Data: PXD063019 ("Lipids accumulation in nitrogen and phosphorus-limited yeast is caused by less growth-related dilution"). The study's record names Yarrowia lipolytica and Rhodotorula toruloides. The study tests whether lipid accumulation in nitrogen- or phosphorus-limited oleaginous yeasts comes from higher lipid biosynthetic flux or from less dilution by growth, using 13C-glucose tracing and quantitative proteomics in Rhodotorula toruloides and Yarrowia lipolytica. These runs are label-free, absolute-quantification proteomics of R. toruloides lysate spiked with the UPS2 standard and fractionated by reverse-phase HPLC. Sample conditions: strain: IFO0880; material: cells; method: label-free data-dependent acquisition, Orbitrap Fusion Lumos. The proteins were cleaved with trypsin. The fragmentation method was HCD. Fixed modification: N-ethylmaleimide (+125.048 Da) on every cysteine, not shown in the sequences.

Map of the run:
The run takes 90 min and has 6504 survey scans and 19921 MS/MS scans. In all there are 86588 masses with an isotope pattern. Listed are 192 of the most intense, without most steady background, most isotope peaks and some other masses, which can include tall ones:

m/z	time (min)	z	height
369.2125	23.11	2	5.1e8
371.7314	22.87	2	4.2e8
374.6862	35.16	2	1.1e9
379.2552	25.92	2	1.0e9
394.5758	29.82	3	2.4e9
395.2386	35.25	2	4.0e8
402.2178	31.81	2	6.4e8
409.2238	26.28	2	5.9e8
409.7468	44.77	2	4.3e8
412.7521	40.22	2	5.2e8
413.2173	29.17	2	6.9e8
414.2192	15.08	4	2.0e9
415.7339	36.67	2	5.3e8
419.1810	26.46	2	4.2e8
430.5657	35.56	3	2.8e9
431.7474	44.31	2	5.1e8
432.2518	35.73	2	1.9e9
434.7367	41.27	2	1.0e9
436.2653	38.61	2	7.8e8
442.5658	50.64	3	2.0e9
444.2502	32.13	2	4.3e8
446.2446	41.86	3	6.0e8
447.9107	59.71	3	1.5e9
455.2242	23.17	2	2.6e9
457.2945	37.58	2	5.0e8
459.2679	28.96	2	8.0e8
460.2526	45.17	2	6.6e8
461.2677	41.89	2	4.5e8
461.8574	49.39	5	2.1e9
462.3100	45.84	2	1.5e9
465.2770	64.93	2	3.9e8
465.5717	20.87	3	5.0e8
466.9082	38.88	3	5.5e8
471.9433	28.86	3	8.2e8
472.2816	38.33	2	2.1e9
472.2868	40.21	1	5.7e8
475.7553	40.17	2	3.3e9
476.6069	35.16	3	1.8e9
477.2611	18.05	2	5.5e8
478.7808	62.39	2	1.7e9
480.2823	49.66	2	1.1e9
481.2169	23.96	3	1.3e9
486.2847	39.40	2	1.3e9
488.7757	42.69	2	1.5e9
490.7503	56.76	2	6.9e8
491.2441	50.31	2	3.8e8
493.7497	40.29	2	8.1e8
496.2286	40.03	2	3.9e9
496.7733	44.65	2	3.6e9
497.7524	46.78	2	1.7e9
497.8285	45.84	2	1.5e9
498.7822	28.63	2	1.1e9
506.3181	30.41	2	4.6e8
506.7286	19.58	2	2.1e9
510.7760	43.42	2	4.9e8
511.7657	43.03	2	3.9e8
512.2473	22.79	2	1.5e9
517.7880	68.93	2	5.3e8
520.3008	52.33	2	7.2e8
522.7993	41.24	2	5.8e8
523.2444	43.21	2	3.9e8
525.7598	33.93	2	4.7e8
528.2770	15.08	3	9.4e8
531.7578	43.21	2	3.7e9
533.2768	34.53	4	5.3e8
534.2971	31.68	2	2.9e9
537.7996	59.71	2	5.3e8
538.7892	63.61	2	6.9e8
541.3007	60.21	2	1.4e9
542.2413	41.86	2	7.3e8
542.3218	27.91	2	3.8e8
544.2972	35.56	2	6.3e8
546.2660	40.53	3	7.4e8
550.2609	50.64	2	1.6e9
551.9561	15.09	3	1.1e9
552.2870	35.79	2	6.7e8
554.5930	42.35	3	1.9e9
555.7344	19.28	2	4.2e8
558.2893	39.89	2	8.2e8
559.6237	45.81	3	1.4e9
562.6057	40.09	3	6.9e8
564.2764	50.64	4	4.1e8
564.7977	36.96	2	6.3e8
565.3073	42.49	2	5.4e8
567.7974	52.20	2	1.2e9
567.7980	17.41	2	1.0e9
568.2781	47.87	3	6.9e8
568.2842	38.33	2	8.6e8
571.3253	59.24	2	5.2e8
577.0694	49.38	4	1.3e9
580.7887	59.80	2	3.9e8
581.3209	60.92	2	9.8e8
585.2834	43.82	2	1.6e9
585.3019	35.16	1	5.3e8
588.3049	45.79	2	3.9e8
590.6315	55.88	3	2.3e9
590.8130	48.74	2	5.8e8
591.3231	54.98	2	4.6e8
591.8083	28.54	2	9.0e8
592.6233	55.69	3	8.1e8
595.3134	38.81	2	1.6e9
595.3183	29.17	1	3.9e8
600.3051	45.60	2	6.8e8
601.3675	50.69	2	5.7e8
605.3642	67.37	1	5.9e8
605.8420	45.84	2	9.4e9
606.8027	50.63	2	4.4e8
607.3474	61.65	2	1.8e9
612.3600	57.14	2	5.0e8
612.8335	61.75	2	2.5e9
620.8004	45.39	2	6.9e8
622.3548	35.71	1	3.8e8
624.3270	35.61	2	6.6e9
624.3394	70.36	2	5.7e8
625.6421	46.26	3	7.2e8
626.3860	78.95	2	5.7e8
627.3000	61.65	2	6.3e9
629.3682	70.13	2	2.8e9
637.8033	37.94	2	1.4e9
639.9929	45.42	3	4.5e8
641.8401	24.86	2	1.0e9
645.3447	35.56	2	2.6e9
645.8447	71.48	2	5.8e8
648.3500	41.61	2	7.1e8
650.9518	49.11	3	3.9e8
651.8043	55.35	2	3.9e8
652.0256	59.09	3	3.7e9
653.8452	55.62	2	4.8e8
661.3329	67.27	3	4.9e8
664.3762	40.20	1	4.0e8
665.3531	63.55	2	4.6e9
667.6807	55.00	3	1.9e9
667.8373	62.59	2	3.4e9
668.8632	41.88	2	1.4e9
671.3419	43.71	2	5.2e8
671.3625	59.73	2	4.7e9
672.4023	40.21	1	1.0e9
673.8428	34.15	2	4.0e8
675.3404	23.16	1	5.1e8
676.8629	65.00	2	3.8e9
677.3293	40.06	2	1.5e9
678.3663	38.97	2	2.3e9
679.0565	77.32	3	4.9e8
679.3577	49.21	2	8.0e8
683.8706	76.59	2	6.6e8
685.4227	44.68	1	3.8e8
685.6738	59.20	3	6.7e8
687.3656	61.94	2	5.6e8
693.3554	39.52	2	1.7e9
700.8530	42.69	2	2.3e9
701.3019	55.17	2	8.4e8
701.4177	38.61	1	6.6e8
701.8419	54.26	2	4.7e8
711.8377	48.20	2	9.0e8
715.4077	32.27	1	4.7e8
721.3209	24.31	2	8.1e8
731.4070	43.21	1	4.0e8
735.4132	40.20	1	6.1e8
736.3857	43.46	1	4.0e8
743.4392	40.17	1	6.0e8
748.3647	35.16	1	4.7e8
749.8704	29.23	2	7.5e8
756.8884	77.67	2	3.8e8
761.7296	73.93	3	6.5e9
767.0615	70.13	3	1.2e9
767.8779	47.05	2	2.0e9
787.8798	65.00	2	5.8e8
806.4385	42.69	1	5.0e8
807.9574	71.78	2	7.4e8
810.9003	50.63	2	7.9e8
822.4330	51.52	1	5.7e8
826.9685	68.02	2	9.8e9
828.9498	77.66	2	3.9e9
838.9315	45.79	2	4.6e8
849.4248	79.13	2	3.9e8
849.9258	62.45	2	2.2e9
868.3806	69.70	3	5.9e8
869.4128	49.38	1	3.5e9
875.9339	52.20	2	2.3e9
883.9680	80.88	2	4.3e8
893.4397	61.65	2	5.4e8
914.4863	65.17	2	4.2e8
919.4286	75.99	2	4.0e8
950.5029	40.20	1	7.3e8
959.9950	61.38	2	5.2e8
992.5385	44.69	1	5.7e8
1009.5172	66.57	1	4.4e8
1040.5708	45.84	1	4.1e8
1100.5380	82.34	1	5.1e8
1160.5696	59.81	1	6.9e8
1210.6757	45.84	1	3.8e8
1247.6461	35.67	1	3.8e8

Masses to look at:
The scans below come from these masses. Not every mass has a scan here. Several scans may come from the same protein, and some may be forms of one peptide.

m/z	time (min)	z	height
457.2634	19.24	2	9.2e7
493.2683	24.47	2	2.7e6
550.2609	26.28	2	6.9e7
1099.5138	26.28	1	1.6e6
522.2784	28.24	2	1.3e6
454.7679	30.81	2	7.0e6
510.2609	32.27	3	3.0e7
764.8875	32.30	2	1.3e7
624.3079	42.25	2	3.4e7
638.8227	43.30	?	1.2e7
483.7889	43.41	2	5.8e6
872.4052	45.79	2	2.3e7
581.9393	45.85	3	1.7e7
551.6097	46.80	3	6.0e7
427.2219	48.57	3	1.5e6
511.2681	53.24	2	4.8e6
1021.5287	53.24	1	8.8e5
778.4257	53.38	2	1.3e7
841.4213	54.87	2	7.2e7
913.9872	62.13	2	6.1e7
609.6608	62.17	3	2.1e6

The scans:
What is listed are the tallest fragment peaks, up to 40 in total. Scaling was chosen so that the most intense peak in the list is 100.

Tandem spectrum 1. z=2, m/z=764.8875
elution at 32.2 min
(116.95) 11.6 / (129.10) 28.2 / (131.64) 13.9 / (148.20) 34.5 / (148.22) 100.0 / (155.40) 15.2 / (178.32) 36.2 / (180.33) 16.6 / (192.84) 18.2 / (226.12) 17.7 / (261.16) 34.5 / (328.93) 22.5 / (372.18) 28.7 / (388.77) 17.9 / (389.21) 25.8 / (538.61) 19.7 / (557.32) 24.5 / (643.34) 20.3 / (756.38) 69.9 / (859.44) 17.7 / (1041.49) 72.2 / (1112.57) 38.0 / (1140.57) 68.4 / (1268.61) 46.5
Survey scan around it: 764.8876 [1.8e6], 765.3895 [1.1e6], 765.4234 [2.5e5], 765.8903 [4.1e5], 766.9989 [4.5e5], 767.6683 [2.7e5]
Suggested sequence: NEGDRVGEALVQNK 0.90
Interpreted peaks: y2 261.16 | y3 389.21 | y10^2+ 557.32 | y12^2+ 643.34 | b10 1041.49 | b11 1140.57 | b12 1268.61 | y1-18 129.10 | y3-17 372.18 | a11 1112.57 | prec-17^2+ 756.38

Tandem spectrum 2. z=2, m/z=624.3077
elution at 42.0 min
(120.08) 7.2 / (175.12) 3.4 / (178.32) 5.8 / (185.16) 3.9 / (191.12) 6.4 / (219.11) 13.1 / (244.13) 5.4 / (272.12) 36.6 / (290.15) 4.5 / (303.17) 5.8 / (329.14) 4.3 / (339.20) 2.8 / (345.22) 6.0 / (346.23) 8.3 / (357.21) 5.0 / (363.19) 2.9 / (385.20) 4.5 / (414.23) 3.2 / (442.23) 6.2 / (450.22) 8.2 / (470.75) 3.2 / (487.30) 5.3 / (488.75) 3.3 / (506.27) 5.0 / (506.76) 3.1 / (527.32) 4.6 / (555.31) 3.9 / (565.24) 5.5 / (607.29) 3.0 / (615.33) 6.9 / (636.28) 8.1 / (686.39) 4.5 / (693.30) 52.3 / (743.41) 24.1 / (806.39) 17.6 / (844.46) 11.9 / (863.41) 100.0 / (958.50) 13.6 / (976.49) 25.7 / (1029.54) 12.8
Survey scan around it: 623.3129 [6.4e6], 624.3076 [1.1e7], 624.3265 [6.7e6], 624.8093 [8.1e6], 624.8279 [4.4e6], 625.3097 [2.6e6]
Suggested sequence: GDVIGLGADSSEK 0.99
Interpreted peaks: y3 363.19 | y4 450.22 | y5 565.24 | y6 636.28 | y7 693.30 | y8 806.39 | y9 863.41 | y10 976.49 | y10^2+ 488.75 | b3 272.12 | b4 385.20 | b5 442.23 | b6 555.31 | a3 244.13 | a4 357.21 | a5 414.23 | a6 527.32
Probably co-isolated: FAANTGAQAIAGR (2+, m/z 624.33): y1 175.12 | b2 219.11 | b3 290.15 | y3 303.17 | y5 487.30 | y7 686.39 | y8 743.41 | y9 844.46 | y10 958.50 | y11 1029.54

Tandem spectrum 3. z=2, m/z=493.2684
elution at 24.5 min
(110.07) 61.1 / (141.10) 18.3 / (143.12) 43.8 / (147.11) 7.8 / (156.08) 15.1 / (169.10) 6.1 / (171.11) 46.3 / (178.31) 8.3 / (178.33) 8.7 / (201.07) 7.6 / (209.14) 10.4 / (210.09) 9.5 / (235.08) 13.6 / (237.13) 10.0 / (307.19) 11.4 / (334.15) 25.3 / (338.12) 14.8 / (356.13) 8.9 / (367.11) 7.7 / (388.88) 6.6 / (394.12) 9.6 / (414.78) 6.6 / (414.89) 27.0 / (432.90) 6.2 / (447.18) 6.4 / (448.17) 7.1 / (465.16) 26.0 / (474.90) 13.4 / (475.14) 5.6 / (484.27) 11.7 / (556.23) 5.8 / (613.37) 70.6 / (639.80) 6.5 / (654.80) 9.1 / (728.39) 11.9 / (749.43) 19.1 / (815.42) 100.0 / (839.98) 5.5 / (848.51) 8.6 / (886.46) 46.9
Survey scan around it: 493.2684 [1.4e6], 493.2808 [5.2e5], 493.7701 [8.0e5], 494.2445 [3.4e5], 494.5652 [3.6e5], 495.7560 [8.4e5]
Suggested sequence: VASDPQGALK 0.98
Interpreted peaks: y1 147.11 | y6 613.37 | y6^2+ 307.19 | y7 728.39 | y8 815.42 | y9 886.46 | b2 171.11 | a2 143.12 | prec-18^2+ 484.27

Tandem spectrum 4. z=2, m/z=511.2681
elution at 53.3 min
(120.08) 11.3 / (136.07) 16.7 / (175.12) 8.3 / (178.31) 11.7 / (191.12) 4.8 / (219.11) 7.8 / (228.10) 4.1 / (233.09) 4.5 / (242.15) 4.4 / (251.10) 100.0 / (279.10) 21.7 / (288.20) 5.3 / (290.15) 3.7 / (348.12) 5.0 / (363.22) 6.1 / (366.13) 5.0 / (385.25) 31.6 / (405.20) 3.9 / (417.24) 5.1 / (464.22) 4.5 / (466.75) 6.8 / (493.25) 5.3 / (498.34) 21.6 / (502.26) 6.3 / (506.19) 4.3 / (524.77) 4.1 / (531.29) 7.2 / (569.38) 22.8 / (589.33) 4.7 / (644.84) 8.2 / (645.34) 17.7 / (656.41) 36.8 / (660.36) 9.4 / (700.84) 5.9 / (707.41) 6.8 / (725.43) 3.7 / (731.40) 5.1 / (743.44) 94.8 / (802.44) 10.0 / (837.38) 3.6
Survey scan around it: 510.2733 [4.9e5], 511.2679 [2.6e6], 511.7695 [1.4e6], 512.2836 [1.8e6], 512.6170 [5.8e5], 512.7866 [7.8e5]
Suggested sequence: DYSSALPIR 0.99
Interpreted peaks: y1 175.12 | y2 288.20 | y3 385.25 | y4 498.34 | y5 569.38 | y6 656.41 | y7 743.44 | b2 279.10 | b3 366.13 | y7-18 725.43 | y7-18^2+ 363.22 | b3-18 348.12 | b5-18 506.19 | a2 251.10 | prec-18^2+ 502.26 | imm Y 136.07

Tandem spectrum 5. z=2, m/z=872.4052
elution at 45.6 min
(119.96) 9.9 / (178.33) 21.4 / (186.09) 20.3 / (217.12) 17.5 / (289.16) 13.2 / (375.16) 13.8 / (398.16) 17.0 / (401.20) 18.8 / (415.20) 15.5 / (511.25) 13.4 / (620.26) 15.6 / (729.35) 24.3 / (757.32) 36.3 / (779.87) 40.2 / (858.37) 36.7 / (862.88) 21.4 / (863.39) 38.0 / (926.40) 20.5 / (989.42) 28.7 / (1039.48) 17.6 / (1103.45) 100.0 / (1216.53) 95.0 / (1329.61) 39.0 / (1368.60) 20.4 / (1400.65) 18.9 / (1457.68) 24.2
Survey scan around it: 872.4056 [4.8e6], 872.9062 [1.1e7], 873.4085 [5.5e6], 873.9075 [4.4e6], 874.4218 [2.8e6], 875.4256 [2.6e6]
Suggested sequence: NATGALLNMTHSDENR 0.99
Interpreted peaks: y2 289.16 | y5 620.26 | y6 757.32 | y7 858.37 | y8 989.42 | y9 1103.45 | y10 1216.53 | y11 1329.61 | y12 1400.65 | y13 1457.68 | y13^2+ 729.35 | y14^2+ 779.87 | b2 186.09 | b5 415.20 | b5-17 398.16 | b6-17 511.25 | prec-18^2+ 863.39

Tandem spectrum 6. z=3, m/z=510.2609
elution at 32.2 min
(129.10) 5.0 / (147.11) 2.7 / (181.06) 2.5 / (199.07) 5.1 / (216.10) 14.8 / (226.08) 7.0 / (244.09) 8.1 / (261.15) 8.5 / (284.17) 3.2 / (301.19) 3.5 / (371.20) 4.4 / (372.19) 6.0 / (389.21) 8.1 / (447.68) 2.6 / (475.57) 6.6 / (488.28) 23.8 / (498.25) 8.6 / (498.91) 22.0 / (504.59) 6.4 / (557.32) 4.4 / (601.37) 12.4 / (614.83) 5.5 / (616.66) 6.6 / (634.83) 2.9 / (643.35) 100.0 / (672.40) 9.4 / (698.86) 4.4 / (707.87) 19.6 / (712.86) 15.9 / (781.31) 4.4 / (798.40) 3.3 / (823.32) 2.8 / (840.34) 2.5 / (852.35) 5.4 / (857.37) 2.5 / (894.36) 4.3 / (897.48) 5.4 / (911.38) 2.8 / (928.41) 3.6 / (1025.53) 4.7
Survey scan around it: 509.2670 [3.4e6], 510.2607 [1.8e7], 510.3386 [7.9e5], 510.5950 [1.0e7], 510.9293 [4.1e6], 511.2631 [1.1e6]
Same neutral mass as scan 1, at another charge and at about the same time. Recurring here: scan 1's y2, y3, y10^2+ and y12^2+.
Suggested sequence: NEGDRVGEALVQNK 0.99
Interpreted peaks: y1 147.11 | y2 261.15 | y3 389.21 | y4 488.28 | y5 601.37 | y5^2+ 301.19 | y6 672.40 | y10^2+ 557.32 | y11^2+ 614.83 | y12^2+ 643.35 | y13^2+ 707.87 | b2 244.09 | b8 857.37 | b9 928.41 | y1-18 129.10 | y3-18 371.20 | y3-17 372.19 | y12-17^2+ 634.83 | y13-18^2+ 698.86 | b2-18 226.08 | b8-17 840.34 | b9-17 911.38 | a2 216.10 | prec-17^3+ 504.59

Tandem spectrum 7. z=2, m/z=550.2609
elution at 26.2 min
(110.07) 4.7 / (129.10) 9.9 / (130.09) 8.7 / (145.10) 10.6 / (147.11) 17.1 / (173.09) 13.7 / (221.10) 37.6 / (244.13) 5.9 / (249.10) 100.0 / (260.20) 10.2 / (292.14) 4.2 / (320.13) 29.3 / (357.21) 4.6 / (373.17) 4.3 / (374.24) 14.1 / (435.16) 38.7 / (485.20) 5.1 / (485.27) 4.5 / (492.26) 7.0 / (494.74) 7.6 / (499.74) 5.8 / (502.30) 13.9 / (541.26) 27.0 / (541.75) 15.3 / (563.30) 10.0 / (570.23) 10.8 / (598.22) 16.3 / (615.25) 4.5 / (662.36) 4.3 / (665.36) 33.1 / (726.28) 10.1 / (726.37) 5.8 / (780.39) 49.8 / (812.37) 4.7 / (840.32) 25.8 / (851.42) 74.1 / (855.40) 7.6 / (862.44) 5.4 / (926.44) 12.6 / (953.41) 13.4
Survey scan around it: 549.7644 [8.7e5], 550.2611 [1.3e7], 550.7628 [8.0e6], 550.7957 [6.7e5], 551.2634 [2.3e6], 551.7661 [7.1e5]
Suggested sequence: [Gln->pyro-Glu]-QHADYQNLK 0.99
Interpreted peaks: y1 147.11 | y2 260.20 | y3 374.24 | y4 502.30 | y5 665.36 | y6 780.39 | y7 851.42 | y8^2+ 494.74 | b2 249.10 | b3 320.13 | b4 435.16 | b5 598.22 | b6 726.28 | b7 840.32 | b8 953.41 | y1-18 129.10 | y1-17 130.09 | y3-17 357.21 | y4-17 485.27 | a2 221.10 | a3 292.14 | a5 570.23 | prec-18^2+ 541.26 | prec-17^2+ 541.75 | imm H 110.07

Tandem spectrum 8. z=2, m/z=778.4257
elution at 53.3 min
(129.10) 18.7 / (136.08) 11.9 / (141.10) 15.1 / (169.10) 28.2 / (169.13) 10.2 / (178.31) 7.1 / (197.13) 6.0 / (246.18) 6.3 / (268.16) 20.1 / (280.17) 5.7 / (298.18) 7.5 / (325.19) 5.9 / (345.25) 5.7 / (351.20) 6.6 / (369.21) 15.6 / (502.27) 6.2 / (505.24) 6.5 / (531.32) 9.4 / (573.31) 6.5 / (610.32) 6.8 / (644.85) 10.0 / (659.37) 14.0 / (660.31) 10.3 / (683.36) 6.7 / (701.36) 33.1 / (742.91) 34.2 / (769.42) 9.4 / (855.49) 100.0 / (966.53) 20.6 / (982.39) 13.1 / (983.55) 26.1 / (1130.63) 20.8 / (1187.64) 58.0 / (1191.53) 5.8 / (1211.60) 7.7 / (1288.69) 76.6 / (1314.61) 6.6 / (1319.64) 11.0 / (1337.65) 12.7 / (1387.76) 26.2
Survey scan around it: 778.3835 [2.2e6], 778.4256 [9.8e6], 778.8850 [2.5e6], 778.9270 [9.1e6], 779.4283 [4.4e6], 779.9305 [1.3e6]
Suggested sequence: APVTGFQPVQGEVVK 0.99
Interpreted peaks: y2 246.18 | y3 345.25 | y5 531.32 | y6 659.37 | y8 855.49 | y9 983.55 | y10 1130.63 | y11 1187.64 | y12 1288.69 | y12^2+ 644.85 | y13 1387.76 | y14^2+ 742.91 | b2 169.10 | b3 268.16 | b4 369.21 | b6 573.31 | b7 701.36 | b12 1211.60 | y1-18 129.10 | y9-17 966.53 | b4-18 351.20 | b7-18 683.36 | a2 141.10 | prec-18^2+ 769.42 | int. PV-28 169.13 | int. PV 197.13 | int. PVT-18 280.17 | int. PVT 298.18 | int. QPV 325.19 | int. PVTGF 502.27 | int. PVQGEV 610.32

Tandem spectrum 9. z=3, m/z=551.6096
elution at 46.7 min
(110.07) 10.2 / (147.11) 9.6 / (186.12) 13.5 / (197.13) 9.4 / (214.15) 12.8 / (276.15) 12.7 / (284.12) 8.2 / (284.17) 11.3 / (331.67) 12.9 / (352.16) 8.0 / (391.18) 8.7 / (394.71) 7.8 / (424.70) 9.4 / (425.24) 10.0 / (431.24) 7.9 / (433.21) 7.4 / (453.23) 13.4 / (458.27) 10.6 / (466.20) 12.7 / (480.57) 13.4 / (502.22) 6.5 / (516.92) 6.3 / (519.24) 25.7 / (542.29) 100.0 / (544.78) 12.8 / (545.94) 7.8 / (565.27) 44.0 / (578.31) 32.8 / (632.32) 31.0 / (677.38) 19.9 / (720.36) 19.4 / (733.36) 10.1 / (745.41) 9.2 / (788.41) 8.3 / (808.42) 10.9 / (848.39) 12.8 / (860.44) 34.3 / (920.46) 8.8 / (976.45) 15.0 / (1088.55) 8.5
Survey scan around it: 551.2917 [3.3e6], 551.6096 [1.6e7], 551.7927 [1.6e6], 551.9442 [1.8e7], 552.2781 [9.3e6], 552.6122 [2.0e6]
Suggested sequence: NVHDVPADQVFFHK 0.99
Interpreted peaks: y1 147.11 | y2 284.17 | y3 431.24 | y4 578.31 | y5 677.38 | y7 920.46 | y9 1088.55 | y9^2+ 544.78 | y12^2+ 720.36 | y12^3+ 480.57 | b4 466.20 | b5 565.27 | b6^2+ 331.67 | b7 733.36 | b8 848.39 | b8^2+ 424.70 | b9 976.45 | y6-17 788.41 | y6-17^2+ 394.71 | a2 186.12 | prec-17^3+ 545.94 | int. VP 197.13 | int. PAD 284.12 | int. VHD 352.16 | imm H 110.07

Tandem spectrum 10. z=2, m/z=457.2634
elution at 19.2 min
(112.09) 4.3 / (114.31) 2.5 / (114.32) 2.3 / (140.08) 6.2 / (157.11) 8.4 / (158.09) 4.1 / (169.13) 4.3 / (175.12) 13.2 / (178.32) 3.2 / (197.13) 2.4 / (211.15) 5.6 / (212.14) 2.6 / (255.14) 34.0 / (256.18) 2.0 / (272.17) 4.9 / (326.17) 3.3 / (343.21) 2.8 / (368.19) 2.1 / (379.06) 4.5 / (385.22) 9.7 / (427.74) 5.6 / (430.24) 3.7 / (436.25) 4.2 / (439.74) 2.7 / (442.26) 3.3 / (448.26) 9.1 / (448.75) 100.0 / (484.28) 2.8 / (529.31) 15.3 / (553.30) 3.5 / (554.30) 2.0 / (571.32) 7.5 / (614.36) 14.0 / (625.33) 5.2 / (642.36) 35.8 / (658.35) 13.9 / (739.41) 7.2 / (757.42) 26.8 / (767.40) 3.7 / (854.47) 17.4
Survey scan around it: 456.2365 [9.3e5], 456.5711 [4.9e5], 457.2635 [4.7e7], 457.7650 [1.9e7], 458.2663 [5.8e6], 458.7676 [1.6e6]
Suggested sequence: RVEVSAPR 0.99
Interpreted peaks: y1 175.12 | y2 272.17 | y3 343.21 | y4 430.24 | y5 529.31 | y6 658.35 | y7 757.42 | b2 256.18 | b3 385.22 | b4 484.28 | b5 571.32 | b6 642.36 | b7 739.41 | y1-18 157.11 | y1-17 158.09 | y2-17 255.14 | b3-17 368.19 | b5-18 553.30 | b5-17 554.30 | b6-17 625.33 | a6 614.36 | prec-18^2+ 448.26 | prec-17^2+ 448.75 | imm R-17 112.09

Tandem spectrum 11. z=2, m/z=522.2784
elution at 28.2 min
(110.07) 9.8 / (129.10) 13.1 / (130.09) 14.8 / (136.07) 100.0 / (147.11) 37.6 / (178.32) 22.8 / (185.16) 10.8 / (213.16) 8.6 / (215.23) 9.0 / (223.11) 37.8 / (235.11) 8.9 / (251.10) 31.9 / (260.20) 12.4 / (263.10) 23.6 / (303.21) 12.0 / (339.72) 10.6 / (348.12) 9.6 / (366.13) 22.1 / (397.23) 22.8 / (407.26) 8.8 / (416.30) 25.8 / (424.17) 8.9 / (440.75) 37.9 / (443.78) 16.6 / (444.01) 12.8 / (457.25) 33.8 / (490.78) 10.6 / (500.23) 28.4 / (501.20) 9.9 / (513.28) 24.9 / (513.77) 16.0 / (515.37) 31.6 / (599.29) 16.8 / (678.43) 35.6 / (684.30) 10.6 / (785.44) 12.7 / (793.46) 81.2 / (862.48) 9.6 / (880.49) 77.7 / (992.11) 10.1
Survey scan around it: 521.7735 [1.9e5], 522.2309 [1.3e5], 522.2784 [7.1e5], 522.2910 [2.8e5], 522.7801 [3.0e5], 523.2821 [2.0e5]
Suggested sequence: YSDYVLRK 0.99
Interpreted peaks: y1 147.11 | y2 303.21 | y3 416.30 | y4 515.37 | y5 678.43 | y5^2+ 339.72 | y6 793.46 | y6^2+ 397.23 | y7 880.49 | y7^2+ 440.75 | b2 251.10 | b3 366.13 | y1-18 129.10 | y1-17 130.09 | y7-18 862.48 | b3-18 348.12 | a2 223.11 | prec-18^2+ 513.28 | prec-17^2+ 513.77 | int. VL-28 185.16 | int. VL 213.16 | imm Y 136.07

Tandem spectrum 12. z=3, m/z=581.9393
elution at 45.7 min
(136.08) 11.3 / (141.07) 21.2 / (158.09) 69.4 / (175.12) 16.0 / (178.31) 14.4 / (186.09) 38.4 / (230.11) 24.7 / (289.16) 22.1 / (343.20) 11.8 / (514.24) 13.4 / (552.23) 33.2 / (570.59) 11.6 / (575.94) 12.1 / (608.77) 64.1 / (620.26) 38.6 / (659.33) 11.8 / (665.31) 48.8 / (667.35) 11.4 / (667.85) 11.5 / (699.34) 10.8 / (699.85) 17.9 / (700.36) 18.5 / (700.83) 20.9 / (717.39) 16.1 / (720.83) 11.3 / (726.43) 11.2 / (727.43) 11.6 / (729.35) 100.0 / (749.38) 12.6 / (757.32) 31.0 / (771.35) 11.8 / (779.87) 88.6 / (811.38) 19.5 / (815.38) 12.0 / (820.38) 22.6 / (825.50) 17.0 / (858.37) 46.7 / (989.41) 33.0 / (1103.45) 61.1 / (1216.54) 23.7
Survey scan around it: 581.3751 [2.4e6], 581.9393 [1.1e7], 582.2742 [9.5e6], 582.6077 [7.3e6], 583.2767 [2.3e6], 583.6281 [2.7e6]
Same neutral mass as scan 5, in a different charge state and at about the same time. The peaks in common include scan 5's y5, y6, y7, y8, y9, y10, y13^2+ and y14^2+.
Suggested sequence: NATGALLNMTHSDENR 0.99
Interpreted peaks: y1 175.12 | y2 289.16 | y5 620.26 | y6 757.32 | y7 858.37 | y8 989.41 | y9 1103.45 | y9^2+ 552.23 | y10 1216.54 | y10^2+ 608.77 | y11^2+ 665.31 | y12^2+ 700.83 | y13^2+ 729.35 | y14^2+ 779.87 | y15^2+ 815.38 | b2 186.09 | y13-17^2+ 720.83 | y14-17^2+ 771.35 | a2 158.09 | prec-18^3+ 575.94 | int. ATG 230.11 | int. TGAL 343.20

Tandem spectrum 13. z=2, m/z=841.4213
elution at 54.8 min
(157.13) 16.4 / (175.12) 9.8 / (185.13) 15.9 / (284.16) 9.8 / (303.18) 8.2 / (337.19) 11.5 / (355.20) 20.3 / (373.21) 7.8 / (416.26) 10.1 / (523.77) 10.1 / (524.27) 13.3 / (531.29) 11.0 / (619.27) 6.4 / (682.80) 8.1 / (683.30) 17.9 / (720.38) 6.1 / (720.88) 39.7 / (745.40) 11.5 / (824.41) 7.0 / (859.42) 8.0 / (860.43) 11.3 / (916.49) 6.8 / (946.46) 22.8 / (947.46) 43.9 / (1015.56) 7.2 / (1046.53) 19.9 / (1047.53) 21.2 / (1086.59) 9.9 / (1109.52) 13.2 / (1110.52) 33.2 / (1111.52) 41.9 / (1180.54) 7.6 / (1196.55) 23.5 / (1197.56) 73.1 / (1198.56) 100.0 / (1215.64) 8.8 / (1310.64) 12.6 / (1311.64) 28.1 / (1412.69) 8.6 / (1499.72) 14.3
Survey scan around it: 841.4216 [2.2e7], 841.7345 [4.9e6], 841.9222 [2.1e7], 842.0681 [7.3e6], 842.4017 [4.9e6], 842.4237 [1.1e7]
Suggested sequence: ALSTLSYSDNVDLQR 0.99
Interpreted peaks: y1 175.12 | y2 303.18 | y3 416.26 | y4 531.29 | y7 859.42 | y8 946.46 | y9 1109.52 | y10 1196.55 | b2 185.13 | b4 373.21 | b4-18 355.20 | a2 157.13

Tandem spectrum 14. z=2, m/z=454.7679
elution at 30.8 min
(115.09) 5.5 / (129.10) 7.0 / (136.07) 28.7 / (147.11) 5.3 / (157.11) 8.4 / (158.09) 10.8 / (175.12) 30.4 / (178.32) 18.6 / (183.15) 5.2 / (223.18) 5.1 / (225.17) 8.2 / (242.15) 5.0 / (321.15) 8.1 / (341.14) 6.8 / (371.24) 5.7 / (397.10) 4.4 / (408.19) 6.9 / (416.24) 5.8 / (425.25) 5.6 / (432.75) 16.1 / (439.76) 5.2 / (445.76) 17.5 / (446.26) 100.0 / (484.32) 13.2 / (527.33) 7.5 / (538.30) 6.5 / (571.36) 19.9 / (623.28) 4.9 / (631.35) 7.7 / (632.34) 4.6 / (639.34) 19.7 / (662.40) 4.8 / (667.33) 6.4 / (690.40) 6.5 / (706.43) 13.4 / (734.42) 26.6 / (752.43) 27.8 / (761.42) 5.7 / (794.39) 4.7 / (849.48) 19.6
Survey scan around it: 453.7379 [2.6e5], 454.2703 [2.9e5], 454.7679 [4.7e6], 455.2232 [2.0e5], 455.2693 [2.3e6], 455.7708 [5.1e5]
Suggested sequence: RLTISYR 0.95
Interpreted peaks: y1 175.12 | y4 538.30 | y5 639.34 | y6 752.43 | b3 371.24 | b4 484.32 | b5 571.36 | b6 734.42 | y1-18 157.11 | y1-17 158.09 | y2-17 321.15 | y3-17 408.19 | a6 706.43 | prec-18^2+ 445.76 | prec-17^2+ 446.26 | imm Y 136.07

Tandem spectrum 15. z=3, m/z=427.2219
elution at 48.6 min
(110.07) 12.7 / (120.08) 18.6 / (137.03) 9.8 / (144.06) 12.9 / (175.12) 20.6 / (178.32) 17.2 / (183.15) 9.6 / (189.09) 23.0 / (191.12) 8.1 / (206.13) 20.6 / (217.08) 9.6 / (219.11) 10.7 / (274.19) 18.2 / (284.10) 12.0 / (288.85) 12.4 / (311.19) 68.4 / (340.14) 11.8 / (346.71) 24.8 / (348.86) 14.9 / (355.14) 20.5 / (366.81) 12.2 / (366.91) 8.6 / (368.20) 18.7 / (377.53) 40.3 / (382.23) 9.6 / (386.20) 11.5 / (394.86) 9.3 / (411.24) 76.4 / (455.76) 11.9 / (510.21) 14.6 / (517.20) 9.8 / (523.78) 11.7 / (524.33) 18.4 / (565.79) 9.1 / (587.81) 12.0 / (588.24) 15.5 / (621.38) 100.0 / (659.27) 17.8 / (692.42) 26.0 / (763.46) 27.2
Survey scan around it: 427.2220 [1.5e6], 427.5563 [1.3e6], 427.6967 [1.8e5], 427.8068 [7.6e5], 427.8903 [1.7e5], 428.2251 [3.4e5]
Suggested sequence: DTH[Oxidation]FAAPIHVR 0.90
Interpreted peaks: y1 175.12 | y2 274.19 | y3 411.24 | y3^2+ 206.13 | y4 524.33 | y5 621.38 | y5^2+ 311.19 | y6 692.42 | y6^2+ 346.71 | y7 763.46 | y7^2+ 382.23 | y8^2+ 455.76 | b2 217.08 | b4 517.20 | b5 588.24 | b6 659.27 | y9-17^2+ 523.78 | a2 189.09 | int. FA-28 191.12 | int. FA 219.11 | imm H 110.07 | imm F 120.08

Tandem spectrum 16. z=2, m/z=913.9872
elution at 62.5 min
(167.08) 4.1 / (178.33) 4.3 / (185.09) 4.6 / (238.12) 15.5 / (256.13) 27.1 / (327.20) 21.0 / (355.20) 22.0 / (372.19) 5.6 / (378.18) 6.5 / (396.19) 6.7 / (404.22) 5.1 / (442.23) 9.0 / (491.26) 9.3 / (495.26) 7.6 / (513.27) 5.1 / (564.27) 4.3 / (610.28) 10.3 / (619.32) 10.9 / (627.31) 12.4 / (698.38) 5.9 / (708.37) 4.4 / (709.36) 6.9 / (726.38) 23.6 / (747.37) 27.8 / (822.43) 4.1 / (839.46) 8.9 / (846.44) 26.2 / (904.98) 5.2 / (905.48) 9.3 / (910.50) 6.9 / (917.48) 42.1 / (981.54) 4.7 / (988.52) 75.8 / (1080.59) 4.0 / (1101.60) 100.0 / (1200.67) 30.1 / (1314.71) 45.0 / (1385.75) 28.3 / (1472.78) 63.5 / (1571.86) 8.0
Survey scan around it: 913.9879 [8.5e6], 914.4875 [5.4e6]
Suggested sequence: PSAVSANVLAAVQQSGATR 0.99
Interpreted peaks: y4 404.22 | y5 491.26 | y6 619.32 | y7 747.37 | y8 846.44 | y9 917.48 | y10 988.52 | y11 1101.60 | y12 1200.67 | y13 1314.71 | y14 1385.75 | y15 1472.78 | y16 1571.86 | b2 185.09 | b3 256.13 | b4 355.20 | b5 442.23 | b6 513.27 | b7 627.31 | b8 726.38 | b9 839.46 | b10 910.50 | b11 981.54 | b12 1080.59 | b2-18 167.08 | b3-18 238.12 | b6-18 495.26 | b7-17 610.28 | b8-18 708.37 | b8-17 709.36 | b9-17 822.43 | a4 327.20 | a8 698.38 | prec-18^2+ 904.98 | prec-17^2+ 905.48 | int. VSAN 372.19

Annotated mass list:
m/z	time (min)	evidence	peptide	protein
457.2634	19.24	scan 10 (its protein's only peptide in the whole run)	RVEVSAPR	RHTO0S21e02630g1_1 (A0A061BPH6) (rests on one peptide)
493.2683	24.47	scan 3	VASDPQGALK	Proteophosphoglycan 5 (A0A2T0A750)
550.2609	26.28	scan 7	[Gln->pyro-Glu]-QHADYQNLK	BY PROTMAP: gi|472586995|gb|EMS24494.1| differentiation regulator, Nrd1 [Rhodosporidium toruloides NP11] gi|647394820|emb|CDR36054.1| RHTO0S01e13190g1_1 [Rhodosporidium toruloides] (A0A0K3CDQ9)
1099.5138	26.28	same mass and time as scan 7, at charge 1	[Gln->pyro-Glu]-QHADYQNLK	BY PROTMAP: gi|472586995|gb|EMS24494.1| differentiation regulator, Nrd1 [Rhodosporidium toruloides NP11] gi|647394820|emb|CDR36054.1| RHTO0S01e13190g1_1 [Rhodosporidium toruloides] (A0A0K3CDQ9)
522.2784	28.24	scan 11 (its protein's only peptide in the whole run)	YSDYVLRK	Vacuolar DHA amino acid exporter (A0A0K3CQI8) (rests on one peptide)
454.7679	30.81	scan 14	RLTISYR	Proteophosphoglycan 5 (A0A2T0A750)
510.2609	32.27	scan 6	NEGDRVGEALVQNK	NADPH--cytochrome P450 reductase (A0A0K3CB87)
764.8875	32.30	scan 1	NEGDRVGEALVQNK	NADPH--cytochrome P450 reductase (A0A0K3CB87)
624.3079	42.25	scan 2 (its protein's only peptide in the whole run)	GDVIGLGADSSEK	Adenine deaminase (A0A0K3CL68) (rests on one peptide)
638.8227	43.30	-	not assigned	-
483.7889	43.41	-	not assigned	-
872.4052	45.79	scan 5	NATGALLNMTHSDENR	Vacuolar protein 8 (A0A061BIJ2)
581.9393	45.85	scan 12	NATGALLNMTHSDENR	Vacuolar protein 8 (A0A061BIJ2)
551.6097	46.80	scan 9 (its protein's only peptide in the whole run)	NVHDVPADQVFFHK	CBF/Mak21 family-domain containing protein (A0A2T0AGQ8) (rests on one peptide)
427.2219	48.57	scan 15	DTH[Oxidation]FAAPIHVR	NADPH--cytochrome P450 reductase (A0A0K3CB87)
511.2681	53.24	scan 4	DYSSALPIR	Proteophosphoglycan 5 (A0A2T0A750)
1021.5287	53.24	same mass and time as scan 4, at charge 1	DYSSALPIR	Proteophosphoglycan 5 (A0A2T0A750)
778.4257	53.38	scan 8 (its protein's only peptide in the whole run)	APVTGFQPVQGEVVK	SNF2 family DNA-dependent ATPase (A0A2T0ABB4) (rests on one peptide)
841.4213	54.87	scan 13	ALSTLSYSDNVDLQR	Vacuolar protein 8 (A0A061BIJ2)
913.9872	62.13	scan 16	PSAVSANVLAAVQQSGATR	BY PROTMAP: gi|472586995|gb|EMS24494.1| differentiation regulator, Nrd1 [Rhodosporidium toruloides NP11] gi|647394820|emb|CDR36054.1| RHTO0S01e13190g1_1 [Rhodosporidium toruloides] (A0A0K3CDQ9)
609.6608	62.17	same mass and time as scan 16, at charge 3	PSAVSANVLAAVQQSGATR	BY PROTMAP: gi|472586995|gb|EMS24494.1| differentiation regulator, Nrd1 [Rhodosporidium toruloides NP11] gi|647394820|emb|CDR36054.1| RHTO0S01e13190g1_1 [Rhodosporidium toruloides] (A0A0K3CDQ9)

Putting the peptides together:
- Scans 1, 6 and 15: 2 peptides of NADPH--cytochrome P450 reductase (FGENESH: predicted gene_3.470, A0A0K3CB87). These scans cover residues 527-537 and 645-658 of its 712 residues.
- Scans 3, 4 and 14: 3 peptides of Proteophosphoglycan 5 (AAT19DRAFT_15397, A0A2T0A750). These scans cover residues 119-127, 132-138 and 188-197 of its 275 residues.
- Scans 5, 12 and 13: 2 peptides of Vacuolar protein 8 (RHTO0S_33e00584g, A0A061BIJ2). These scans cover residues 52-66 and 187-202 of its 560 residues.
- Scans 7 and 16: 2 peptides of BY PROTMAP: gi|472586995|gb|EMS24494.1| differentiation regulator, Nrd1 [Rhodosporidium toruloides NP11] gi|647394820|emb|CDR36054.1| RHTO0S01e13190g1_1 [Rhodosporidium toruloides] (FGENESH: predicted gene_2.321, A0A0K3CDQ9). These scans cover residues 367-385 and 663-671 of its 777 residues.